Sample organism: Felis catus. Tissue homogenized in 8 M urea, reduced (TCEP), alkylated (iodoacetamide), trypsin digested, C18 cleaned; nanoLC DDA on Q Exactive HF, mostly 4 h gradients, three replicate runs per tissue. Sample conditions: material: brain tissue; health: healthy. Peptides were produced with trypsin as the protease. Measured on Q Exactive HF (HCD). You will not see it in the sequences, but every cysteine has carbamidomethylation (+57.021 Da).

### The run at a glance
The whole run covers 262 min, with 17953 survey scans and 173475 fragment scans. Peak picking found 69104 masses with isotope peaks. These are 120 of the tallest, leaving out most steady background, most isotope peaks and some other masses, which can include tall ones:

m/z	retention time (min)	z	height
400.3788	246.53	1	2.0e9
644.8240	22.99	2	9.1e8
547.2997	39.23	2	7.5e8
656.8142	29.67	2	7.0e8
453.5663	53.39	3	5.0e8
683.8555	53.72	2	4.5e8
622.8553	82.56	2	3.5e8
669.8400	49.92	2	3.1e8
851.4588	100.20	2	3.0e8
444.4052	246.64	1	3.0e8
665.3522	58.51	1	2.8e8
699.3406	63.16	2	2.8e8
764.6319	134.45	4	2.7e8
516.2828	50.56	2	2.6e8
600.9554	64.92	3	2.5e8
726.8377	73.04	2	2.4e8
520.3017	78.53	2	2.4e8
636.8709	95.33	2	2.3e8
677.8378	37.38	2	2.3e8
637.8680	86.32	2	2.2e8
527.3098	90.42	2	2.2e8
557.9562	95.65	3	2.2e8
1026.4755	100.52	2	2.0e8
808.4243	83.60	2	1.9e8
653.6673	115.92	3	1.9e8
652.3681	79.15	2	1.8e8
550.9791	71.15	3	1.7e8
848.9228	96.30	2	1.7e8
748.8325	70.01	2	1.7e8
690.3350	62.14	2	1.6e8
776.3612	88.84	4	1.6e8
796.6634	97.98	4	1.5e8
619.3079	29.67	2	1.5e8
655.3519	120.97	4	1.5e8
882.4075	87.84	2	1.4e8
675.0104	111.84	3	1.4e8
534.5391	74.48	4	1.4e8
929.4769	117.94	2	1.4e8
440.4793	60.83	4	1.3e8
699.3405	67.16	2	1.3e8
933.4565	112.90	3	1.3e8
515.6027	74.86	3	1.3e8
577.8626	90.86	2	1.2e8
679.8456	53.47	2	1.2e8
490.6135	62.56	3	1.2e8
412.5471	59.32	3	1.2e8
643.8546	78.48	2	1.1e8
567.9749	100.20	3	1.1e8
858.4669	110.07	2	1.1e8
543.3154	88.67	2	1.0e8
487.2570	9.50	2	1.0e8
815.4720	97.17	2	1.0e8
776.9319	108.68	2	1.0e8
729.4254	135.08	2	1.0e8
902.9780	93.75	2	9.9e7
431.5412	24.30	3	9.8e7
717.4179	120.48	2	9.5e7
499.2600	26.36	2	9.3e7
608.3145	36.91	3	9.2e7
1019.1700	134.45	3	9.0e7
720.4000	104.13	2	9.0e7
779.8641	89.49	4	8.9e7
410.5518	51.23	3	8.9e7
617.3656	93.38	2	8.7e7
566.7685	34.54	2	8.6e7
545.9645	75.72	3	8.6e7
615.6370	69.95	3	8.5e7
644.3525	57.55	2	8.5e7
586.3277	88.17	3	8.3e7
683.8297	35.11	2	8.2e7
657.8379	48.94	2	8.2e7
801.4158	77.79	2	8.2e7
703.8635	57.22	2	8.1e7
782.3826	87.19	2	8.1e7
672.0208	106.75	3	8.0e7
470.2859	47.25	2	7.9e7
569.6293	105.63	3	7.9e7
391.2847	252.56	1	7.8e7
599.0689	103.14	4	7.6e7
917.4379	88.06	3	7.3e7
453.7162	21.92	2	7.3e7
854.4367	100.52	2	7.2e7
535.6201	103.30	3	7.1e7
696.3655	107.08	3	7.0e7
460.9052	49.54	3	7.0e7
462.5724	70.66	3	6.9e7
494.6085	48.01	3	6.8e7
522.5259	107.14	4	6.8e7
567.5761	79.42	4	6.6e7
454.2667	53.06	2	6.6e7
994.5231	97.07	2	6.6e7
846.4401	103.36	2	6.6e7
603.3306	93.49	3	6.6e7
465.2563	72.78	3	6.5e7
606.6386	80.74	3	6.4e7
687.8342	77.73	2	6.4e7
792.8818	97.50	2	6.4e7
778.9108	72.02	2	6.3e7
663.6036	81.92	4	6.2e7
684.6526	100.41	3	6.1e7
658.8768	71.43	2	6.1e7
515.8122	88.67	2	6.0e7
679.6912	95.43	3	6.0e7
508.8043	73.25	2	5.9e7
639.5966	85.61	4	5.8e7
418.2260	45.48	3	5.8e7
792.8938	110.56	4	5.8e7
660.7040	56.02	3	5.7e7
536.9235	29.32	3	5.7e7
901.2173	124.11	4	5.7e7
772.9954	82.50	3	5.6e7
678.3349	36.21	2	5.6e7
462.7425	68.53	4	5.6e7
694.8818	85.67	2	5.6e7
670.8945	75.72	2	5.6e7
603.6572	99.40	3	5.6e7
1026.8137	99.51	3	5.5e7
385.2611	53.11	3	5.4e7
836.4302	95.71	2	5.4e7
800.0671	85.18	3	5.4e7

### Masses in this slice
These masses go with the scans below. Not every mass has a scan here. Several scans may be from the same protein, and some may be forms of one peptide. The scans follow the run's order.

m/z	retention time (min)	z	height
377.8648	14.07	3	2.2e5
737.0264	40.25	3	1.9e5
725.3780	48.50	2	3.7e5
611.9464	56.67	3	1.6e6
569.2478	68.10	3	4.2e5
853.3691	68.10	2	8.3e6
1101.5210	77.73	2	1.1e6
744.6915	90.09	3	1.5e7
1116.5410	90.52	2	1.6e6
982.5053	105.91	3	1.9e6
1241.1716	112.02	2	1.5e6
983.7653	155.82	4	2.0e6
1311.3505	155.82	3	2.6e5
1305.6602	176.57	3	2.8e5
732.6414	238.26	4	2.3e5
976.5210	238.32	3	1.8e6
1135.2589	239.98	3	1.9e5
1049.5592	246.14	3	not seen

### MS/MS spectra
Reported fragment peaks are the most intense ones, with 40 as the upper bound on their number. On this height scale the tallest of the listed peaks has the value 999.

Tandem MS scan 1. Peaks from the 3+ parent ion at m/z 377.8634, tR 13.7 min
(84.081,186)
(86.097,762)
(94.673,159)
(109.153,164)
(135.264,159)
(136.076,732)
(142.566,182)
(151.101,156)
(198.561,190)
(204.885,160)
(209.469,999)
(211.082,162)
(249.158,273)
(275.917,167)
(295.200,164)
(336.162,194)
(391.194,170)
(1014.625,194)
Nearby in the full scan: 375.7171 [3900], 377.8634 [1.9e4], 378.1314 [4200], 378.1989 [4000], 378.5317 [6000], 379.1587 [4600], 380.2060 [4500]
First choice: AAQELQEGQR at M+2 - 0.40
Protein: Cystathionine beta-synthase (CBS, A0ABI7ZK01), if the peptide is right
Peak assignments:
86.097  immonium L/I

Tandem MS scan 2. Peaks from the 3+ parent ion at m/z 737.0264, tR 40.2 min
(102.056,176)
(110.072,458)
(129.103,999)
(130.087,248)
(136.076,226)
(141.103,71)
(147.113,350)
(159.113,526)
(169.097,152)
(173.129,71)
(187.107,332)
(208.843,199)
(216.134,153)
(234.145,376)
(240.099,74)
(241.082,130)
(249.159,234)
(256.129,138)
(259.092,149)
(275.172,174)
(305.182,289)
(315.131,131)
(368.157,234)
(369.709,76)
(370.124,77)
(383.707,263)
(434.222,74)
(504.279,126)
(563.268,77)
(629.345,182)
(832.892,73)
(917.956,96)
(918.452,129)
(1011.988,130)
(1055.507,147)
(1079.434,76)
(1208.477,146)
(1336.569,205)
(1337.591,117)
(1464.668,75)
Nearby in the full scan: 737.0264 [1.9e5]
First choice: VSSTGLSLKKEEEEEEEASK - 0.99
Protein: IF rod domain-containing protein (INA, A0ABI7W069)
Peak assignments:
147.113  y1
234.145  y2
305.182  y3
434.222  y4
563.268  y5
1079.434  y9
1208.477  y10
1336.569  y11
1464.668  y12
832.892  y14++
917.956  y16++
1011.988  y18++
1055.507  y19++
187.107  b2
129.103  y1-H2O
130.087  y1-NH3
216.134  y2-H2O
169.097  b2-H2O
256.129  b3-H2O
159.113  a2
241.082  internal EE-H2O
259.092  internal EE
102.056  immonium E
918.452  y16++ isotope

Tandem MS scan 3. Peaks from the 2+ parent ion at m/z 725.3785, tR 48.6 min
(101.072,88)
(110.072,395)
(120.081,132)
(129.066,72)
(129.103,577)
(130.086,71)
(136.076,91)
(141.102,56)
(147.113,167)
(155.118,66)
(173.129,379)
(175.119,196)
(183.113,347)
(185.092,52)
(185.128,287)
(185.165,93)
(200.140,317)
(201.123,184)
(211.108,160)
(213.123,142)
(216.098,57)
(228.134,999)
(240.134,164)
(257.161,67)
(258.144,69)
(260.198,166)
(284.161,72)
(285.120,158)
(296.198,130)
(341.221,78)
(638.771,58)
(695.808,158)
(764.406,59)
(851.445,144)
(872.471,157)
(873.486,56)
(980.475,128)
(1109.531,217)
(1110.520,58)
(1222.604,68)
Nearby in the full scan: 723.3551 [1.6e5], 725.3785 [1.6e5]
First choice: LNIEESTTSSQKI - 0.99
Protein: IF rod domain-containing protein (INA, A0ABI7W069)
Peak assignments:
260.198  y2
764.406  y7
851.445  y8
980.475  y9
1109.531  y10
1222.604  y11
228.134  b2
341.221  b3
211.108  b2-NH3
200.140  a2
101.072  immonium Q

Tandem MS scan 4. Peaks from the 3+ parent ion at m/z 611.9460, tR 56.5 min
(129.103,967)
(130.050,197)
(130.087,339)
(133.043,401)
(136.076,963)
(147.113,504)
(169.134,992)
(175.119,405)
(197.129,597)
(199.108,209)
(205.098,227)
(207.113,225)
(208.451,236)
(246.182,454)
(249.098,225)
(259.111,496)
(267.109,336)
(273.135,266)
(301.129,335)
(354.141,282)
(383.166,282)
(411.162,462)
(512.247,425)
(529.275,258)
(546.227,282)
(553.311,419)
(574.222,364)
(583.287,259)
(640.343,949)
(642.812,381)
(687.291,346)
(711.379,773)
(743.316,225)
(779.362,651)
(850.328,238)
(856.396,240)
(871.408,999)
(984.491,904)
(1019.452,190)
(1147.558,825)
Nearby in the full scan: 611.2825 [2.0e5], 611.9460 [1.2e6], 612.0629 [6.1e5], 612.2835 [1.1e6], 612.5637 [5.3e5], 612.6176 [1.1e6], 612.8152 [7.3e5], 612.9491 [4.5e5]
First choice: [Acetyl]-SFGSEHYLCASSYRK - 0.99
Protein: IF rod domain-containing protein (INA, A0ABI7W069)
Peak assignments:
147.113  y1
553.311  y4
640.343  y5
711.379  y6
871.408  y7
984.491  y8
1147.558  y9
642.812  y10++
779.362  y13++
130.050  b1
129.103  y1-H2O
130.087  y1-NH3
259.111  b2-H2O
205.098  internal FG
249.098  internal EH-H2O
267.109  internal EH
273.135  internal HY-CO
301.129  internal HY
354.141  internal SEH
411.162  internal GSEH
133.043  immonium C(cam)
136.076  immonium Y

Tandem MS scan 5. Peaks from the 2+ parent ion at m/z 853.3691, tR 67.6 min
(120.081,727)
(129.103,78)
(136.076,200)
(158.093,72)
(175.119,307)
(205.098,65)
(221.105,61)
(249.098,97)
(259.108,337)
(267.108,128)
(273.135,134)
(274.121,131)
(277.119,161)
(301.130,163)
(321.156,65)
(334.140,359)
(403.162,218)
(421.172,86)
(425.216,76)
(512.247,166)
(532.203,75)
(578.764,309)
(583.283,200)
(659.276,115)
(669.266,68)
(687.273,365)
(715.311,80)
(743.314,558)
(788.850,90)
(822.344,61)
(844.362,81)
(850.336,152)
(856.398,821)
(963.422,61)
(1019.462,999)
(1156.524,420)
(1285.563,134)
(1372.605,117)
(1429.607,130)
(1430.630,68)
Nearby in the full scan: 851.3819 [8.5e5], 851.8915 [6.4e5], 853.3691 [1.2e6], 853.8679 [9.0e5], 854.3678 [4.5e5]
Relative to scan 4, this peptide measures about 128.09 Da lighter. Moved by the same mass: that scan's y4 to 425.216 (y3 here), y5 to 512.247 (y4 here), y6 to 583.283 (y5 here), y7 to 743.314 (y6 here), y8 to 856.398 (y7 here).
First choice: [Acetyl]-SFGSEHYLCASSYR - 0.99
Protein: IF rod domain-containing protein (INA, A0ABI7W069)
Peak assignments:
175.119  y1
425.216  y3
512.247  y4
583.283  y5
743.314  y6
856.398  y7
1019.462  y8
1156.524  y9
578.764  y9++
1285.563  y10
1372.605  y11
1429.607  y12
715.311  y12++
788.850  y13++
277.119  b2
334.140  b3
421.172  b4
687.273  b6
850.336  b7
963.422  b8
158.093  y1-NH3
321.156  y2-NH3
259.108  b2-H2O
403.162  b4-H2O
532.203  b5-H2O
669.266  b6-H2O
659.276  a6
822.344  a7
844.362  parent-H2O++
205.098  internal FG
249.098  internal EH-H2O
267.108  internal EH
273.135  internal HY-CO
274.121  internal LC
301.130  internal HY
120.081  immonium F
136.076  immonium Y

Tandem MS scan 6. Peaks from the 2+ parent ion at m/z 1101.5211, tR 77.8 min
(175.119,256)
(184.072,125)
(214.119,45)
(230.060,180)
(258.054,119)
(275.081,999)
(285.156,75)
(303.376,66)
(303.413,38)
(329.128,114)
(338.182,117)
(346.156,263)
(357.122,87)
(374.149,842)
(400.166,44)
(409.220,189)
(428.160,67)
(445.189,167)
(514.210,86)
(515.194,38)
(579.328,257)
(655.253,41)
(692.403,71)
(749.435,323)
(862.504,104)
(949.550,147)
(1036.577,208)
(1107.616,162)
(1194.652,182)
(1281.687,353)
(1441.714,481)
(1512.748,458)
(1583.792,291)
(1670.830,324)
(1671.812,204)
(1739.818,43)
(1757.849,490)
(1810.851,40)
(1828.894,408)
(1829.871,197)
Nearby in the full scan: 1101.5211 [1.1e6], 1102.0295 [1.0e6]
First choice: CNVASSAACSSASSLGLGLAYR - 0.99
Protein: IF rod domain-containing protein (INA, A0ABI7W069)
Peak assignments:
175.119  y1
338.182  y2
409.220  y3
579.328  y5
692.403  y6
749.435  y7
949.550  y9
1036.577  y10
1107.616  y11
1194.652  y12
1281.687  y13
1441.714  y14
1512.748  y15
1583.792  y16
1670.830  y17
1757.849  y18
1828.894  y19
275.081  b2
374.149  b3
445.189  b4
258.054  b2-NH3
357.122  b3-NH3
428.160  b4-NH3
514.210  b5-H2O
515.194  b5-NH3
346.156  a3
214.119  internal NV
285.156  internal NVA

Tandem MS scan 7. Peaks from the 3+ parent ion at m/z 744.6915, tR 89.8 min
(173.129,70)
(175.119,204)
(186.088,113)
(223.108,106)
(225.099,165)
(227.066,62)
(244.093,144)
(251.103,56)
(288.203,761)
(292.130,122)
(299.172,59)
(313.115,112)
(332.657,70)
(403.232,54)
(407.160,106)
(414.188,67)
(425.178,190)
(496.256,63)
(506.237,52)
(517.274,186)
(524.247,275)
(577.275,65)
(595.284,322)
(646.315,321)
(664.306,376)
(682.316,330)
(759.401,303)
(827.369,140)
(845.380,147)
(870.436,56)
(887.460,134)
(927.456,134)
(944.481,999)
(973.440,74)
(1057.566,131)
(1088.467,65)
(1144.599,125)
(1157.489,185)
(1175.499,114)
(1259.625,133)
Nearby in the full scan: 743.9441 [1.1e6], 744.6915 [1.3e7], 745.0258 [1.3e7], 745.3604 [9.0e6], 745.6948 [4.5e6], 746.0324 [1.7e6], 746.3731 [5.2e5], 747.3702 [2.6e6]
First choice: HSAEVASYQDSIGQLENDLR - 0.99
Protein: IF rod domain-containing protein (INA, A0ABI7W069)
Peak assignments:
175.119  y1
288.203  y2
403.232  y3
517.274  y4
646.315  y5
759.401  y6
887.460  y7
944.481  y8
1057.566  y9
1144.599  y10
1259.625  y11
225.099  b2
425.178  b4
524.247  b5
595.284  b6
682.316  b7
845.380  b8
973.440  b9
1088.467  b10
1175.499  b11
870.436  y7-NH3
927.456  y8-NH3
506.237  b5-H2O
577.275  b6-H2O
664.306  b7-H2O
332.657  b7-H2O++
827.369  b8-H2O
414.188  b8-H2O++
1157.489  b11-H2O
186.088  internal GQ
223.108  internal SY-CO
244.093  internal QD
251.103  internal SY
292.130  internal YQ
299.172  internal IGQ
407.160  internal YQD

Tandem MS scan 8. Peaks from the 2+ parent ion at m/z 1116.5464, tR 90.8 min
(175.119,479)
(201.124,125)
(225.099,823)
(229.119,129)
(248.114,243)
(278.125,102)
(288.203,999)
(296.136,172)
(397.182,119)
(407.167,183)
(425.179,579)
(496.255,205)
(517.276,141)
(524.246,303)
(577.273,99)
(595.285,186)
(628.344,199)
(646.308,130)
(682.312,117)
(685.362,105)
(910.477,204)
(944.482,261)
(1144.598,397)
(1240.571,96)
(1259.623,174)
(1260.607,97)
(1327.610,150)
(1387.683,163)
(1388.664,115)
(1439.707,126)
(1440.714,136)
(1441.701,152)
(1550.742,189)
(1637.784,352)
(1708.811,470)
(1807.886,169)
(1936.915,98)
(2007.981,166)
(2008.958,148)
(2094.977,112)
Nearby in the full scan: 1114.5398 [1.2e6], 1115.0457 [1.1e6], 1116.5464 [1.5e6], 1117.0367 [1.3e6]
Same neutral mass as scan 7, at another charge. Shared peaks include that scan's b6, b7, y1, y2, y4, y8, y10 and y11.
First choice: HSAEVASYQDSIGQLENDLR - 0.99
Protein: IF rod domain-containing protein (INA, A0ABI7W069)
Peak assignments:
175.119  y1
288.203  y2
517.276  y4
944.482  y8
1144.598  y10
1259.623  y11
1387.683  y12
1550.742  y13
1637.784  y14
1708.811  y15
1807.886  y16
1936.915  y17
2007.981  y18
225.099  b2
296.136  b3
425.179  b4
524.246  b5
595.285  b6
682.312  b7
278.125  b3-H2O
407.167  b4-H2O
577.273  b6-H2O
397.182  a4
496.255  a5
201.124  internal SI
229.119  internal EV

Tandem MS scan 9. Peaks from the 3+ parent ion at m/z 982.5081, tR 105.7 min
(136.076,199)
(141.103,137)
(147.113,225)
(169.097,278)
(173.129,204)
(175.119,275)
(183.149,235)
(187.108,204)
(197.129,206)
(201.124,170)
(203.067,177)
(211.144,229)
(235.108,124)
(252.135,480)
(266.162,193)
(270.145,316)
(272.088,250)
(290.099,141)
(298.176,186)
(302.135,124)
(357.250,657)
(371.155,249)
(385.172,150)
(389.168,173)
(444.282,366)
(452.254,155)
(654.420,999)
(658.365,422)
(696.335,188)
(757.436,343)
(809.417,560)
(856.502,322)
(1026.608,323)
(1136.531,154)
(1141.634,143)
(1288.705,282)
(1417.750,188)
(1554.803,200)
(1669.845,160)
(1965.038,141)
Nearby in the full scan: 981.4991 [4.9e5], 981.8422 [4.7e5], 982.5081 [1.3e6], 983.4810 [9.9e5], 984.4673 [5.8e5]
First choice: VSDSISTQYPVVDHEFDAVVVGAGGAGLR - 0.99
Protein: Succinate dehydrogenase [ubiquinone] flavoprotein subunit, mitochondrial (SDHA, A0ABI7VTC6)
Peak assignments:
175.119  y1
658.365  y8
757.436  y9
856.502  y10
1026.608  y12
1141.634  y13
1288.705  y14
1417.750  y15
1554.803  y16
1669.845  y17
1965.038  y20
187.108  b2
302.135  b3
389.168  b4
169.097  b2-H2O
371.155  b4-H2O
272.088  internal SDS-H2O
290.099  internal SDS
136.076  immonium Y

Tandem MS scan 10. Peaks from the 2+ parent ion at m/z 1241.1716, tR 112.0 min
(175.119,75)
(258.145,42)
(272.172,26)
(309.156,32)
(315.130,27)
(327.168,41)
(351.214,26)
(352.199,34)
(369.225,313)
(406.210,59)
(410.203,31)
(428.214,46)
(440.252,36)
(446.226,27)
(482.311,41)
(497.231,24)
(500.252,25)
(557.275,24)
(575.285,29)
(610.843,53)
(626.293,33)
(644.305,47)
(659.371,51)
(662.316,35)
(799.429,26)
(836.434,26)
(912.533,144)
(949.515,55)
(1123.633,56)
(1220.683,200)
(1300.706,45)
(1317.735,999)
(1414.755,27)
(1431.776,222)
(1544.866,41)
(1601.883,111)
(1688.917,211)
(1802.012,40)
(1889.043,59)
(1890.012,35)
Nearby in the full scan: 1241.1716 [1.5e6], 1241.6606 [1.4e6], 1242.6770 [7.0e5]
First choice: FSTSGLSISGLNPPPNPGYLLPPR - 0.99
Protein: IF rod domain-containing protein (INA, A0ABI7W069)
Peak assignments:
175.119  y1
272.172  y2
369.225  y3
482.311  y4
912.533  y8
1123.633  y10
1220.683  y11
1317.735  y12
659.371  y12++
1431.776  y13
1544.866  y14
1601.883  y15
1688.917  y16
1802.012  y17
1889.043  y18
351.214  y3-H2O
352.199  y3-NH3
1300.706  y12-NH3
1414.755  y13-NH3
575.285  b6-H2O
662.316  b7-H2O
258.145  internal SGL
309.156  internal NPP
406.210  internal NPPP
626.293  internal PPNPGY

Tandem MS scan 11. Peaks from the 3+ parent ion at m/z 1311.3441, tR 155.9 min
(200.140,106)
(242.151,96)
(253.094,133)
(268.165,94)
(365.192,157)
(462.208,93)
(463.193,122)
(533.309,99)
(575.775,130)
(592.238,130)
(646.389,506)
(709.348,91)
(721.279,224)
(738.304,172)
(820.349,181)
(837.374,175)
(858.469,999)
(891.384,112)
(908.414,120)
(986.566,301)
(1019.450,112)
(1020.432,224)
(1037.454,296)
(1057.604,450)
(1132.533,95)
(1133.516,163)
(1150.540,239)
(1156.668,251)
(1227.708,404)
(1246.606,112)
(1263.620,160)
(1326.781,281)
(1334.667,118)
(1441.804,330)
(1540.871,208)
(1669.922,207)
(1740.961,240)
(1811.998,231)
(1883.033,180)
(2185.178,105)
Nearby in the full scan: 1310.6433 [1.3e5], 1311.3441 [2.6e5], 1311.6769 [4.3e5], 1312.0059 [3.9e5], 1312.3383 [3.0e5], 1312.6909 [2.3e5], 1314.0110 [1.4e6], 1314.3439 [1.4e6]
First choice: QVHDEEVAELLATLQASSQAAAEVDVAVAKPDLSSALR - 0.99
Protein: IF rod domain-containing protein (INA, A0ABI7W069)
Peak assignments:
533.309  y5
646.389  y6
858.469  y8
986.566  y9
1057.604  y10
1156.668  y11
1227.708  y12
1326.781  y13
1441.804  y14
1540.871  y15
1669.922  y16
1740.961  y17
1811.998  y18
1883.033  y19
2185.178  y22
365.192  b3
738.304  b6
837.374  b7
908.414  b8
1037.454  b9
1150.540  b10
575.775  b10++
1263.620  b11
1334.667  b12
462.208  b4-H2O
463.193  b4-NH3
592.238  b5-NH3
721.279  b6-NH3
820.349  b7-NH3
891.384  b8-NH3
1019.450  b9-H2O
1020.432  b9-NH3
1132.533  b10-H2O
1133.516  b10-NH3
1246.606  b11-NH3
709.348  b13-H2O++
200.140  a2
242.151  internal LQ
253.094  internal HD

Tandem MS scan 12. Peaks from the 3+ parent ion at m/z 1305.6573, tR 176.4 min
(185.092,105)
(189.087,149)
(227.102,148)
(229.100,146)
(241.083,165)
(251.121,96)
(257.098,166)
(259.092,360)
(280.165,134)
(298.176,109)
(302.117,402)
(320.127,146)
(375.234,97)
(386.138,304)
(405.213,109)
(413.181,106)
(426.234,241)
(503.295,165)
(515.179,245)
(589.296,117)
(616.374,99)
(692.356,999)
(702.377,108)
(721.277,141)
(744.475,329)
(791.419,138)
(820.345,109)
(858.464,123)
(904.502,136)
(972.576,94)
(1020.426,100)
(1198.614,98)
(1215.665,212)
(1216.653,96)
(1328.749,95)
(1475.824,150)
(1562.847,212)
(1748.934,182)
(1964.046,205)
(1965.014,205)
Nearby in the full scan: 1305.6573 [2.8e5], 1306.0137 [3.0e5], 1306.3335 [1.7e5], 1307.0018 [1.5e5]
First choice: TSMFPSLQYLVVNDNQISQWSFINELDKLQSLR at M+1 - 0.90
Protein: Tubulin-specific chaperone E (TBCE, A0ABI7Z2Y4)
Peak assignments:
375.234  y3
503.295  y4
616.374  y5
744.475  y6
972.576  y8
1215.665  y10
1328.749  y11
1475.824  y12
1562.847  y13
1748.934  y14
1964.046  y16
189.087  b2
320.127  b3
302.117  b3-H2O
280.165  internal PSL-H2O
298.176  internal PSL
405.213  internal LQY
426.234  internal PSLQ
589.296  internal PSLQY
702.377  internal PSLQYL

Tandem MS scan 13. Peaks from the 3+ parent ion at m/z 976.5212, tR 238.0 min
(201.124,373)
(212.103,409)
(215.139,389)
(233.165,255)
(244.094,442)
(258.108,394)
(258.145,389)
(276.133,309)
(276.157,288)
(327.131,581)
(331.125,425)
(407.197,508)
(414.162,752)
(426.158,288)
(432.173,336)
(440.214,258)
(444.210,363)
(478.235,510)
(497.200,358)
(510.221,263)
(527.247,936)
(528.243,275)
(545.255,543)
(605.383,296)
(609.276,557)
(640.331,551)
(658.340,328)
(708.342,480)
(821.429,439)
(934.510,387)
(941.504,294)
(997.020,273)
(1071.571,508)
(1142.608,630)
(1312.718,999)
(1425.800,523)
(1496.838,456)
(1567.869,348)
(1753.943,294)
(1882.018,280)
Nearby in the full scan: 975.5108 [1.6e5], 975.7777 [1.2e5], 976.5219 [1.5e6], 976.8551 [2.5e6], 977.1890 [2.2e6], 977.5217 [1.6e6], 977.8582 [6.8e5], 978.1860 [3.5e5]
First choice: LSDQTILFQGAGEAALGIAHLIVMAMEK - 0.99
Protein: Malic enzyme (ME1, A0ABI7X4M8)
Peak assignments:
276.157  y2
407.197  y3
478.235  y4
609.276  y5
708.342  y6
821.429  y7
934.510  y8
1071.571  y9
1142.608  y10
1312.718  y12
1425.800  y13
1496.838  y14
1567.869  y15
1753.943  y17
941.504  y19++
201.124  b2
444.210  b4
545.255  b5
658.340  b6
258.145  y2-H2O
997.020  y20-NH3++
527.247  b5-H2O
640.331  b6-H2O
215.139  internal TI
244.094  internal DQ
258.108  internal AGE
276.133  internal FQ
331.125  internal SDQ
432.173  internal SDQT

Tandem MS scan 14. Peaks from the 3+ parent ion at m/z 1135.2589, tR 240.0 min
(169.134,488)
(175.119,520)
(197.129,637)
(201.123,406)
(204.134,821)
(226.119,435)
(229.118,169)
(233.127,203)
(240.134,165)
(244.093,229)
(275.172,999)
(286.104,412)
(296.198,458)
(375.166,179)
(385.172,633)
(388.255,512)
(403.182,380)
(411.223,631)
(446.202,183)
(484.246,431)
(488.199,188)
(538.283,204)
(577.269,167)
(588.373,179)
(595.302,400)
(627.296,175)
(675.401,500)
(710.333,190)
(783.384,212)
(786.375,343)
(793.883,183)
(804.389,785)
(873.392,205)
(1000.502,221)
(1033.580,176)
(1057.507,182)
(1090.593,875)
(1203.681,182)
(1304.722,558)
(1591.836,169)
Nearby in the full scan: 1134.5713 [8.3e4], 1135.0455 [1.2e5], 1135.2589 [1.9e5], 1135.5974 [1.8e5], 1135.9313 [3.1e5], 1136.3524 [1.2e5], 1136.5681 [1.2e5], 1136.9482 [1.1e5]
First choice: EKGFDQVPVVDESGVILGMVTLGNMLSSLLAGK - 0.90
Protein: Cystathionine beta-synthase (CBS, A0ABI7ZK01)
Peak assignments:
204.134  y2
275.172  y3
388.255  y4
588.373  y6
675.401  y7
1033.580  y10
1090.593  y11
1203.681  y12
1304.722  y13
1591.836  y16
577.269  b5
804.389  b7
1000.502  b9
793.883  b15++
240.134  b2-H2O
786.375  b7-H2O
169.134  internal VP-CO
197.129  internal VP
201.123  internal VT
244.093  internal DQ
296.198  internal VPV
411.223  internal PVVD
627.296  internal PVVDES

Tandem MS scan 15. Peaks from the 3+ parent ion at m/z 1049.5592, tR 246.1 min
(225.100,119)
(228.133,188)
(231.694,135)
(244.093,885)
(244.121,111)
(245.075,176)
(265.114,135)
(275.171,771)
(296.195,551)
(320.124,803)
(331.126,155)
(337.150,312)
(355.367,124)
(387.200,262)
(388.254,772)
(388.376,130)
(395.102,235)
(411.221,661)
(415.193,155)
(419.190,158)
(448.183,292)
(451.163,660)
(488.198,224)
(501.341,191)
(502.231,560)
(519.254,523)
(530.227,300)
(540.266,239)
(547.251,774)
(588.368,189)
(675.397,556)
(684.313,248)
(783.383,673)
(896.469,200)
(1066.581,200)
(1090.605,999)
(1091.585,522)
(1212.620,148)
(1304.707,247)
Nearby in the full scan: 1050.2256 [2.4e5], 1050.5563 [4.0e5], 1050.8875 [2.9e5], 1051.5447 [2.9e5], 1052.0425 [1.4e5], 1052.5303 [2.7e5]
Compared with scan 14, the neutral mass is about 257.10 Da lighter. The peaks in common include scan 14's y3, y4, y6, y7, y11 and y13.
First choice: GFDQVPVVDESGVILGMVTLGNMLSSLLAGK - 0.90
Protein: Cystathionine beta-synthase (CBS, A0ABI7ZK01)
Peak assignments:
275.171  y3
388.254  y4
501.341  y5
588.368  y6
675.397  y7
1090.605  y11
1304.707  y13
320.124  b3
448.183  b4
547.251  b5
530.227  b5-NH3
519.254  a5
228.133  internal QV
244.093  internal DQ
245.075  internal DE
296.195  internal VPV
411.221  internal PVVD
540.266  internal PVVDE

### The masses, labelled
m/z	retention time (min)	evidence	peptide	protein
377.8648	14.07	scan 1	AAQELQEGQR at M+2 (only a guess)	CBS, if the peptide is right
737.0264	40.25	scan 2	VSSTGLSLKKEEEEEEEASK	INA
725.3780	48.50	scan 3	LNIEESTTSSQKI	INA
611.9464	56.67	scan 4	[Acetyl]-SFGSEHYLCASSYRK	INA
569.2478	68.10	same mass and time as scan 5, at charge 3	[Acetyl]-SFGSEHYLCASSYR	INA
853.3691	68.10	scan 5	[Acetyl]-SFGSEHYLCASSYR	INA
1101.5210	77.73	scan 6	CNVASSAACSSASSLGLGLAYR	INA
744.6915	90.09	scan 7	HSAEVASYQDSIGQLENDLR	INA
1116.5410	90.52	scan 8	HSAEVASYQDSIGQLENDLR	INA
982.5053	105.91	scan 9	VSDSISTQYPVVDHEFDAVVVGAGGAGLR	SDHA
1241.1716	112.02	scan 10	FSTSGLSISGLNPPPNPGYLLPPR	INA
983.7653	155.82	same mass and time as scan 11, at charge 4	QVHDEEVAELLATLQASSQAAAEVDVAVAKPDLSSALR	INA
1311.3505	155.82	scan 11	QVHDEEVAELLATLQASSQAAAEVDVAVAKPDLSSALR	INA
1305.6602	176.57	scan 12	TSMFPSLQYLVVNDNQISQWSFINELDKLQSLR at M+1	TBCE
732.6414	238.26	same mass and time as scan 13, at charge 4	LSDQTILFQGAGEAALGIAHLIVMAMEK	ME1
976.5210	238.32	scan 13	LSDQTILFQGAGEAALGIAHLIVMAMEK	ME1
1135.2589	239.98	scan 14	EKGFDQVPVVDESGVILGMVTLGNMLSSLLAGK	CBS
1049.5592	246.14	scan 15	GFDQVPVVDESGVILGMVTLGNMLSSLLAGK	CBS

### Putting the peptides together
- Scans 2, 3, 4, 5, 6, 7, 8, 10 and 11: 8 peptides of IF rod domain-containing protein (INA, A0ABI7W069). These scans cover residues 2-16, 45-66, 228-265, 346-365, 406-429, 438-457 and 487-499 of its 499 residues.
- Scans 14 and 15: 2 peptides of Cystathionine beta-synthase (CBS, A0ABI7ZK01). These scans cover residues 679-711 of its 830 residues. Scan 1 may belong here too.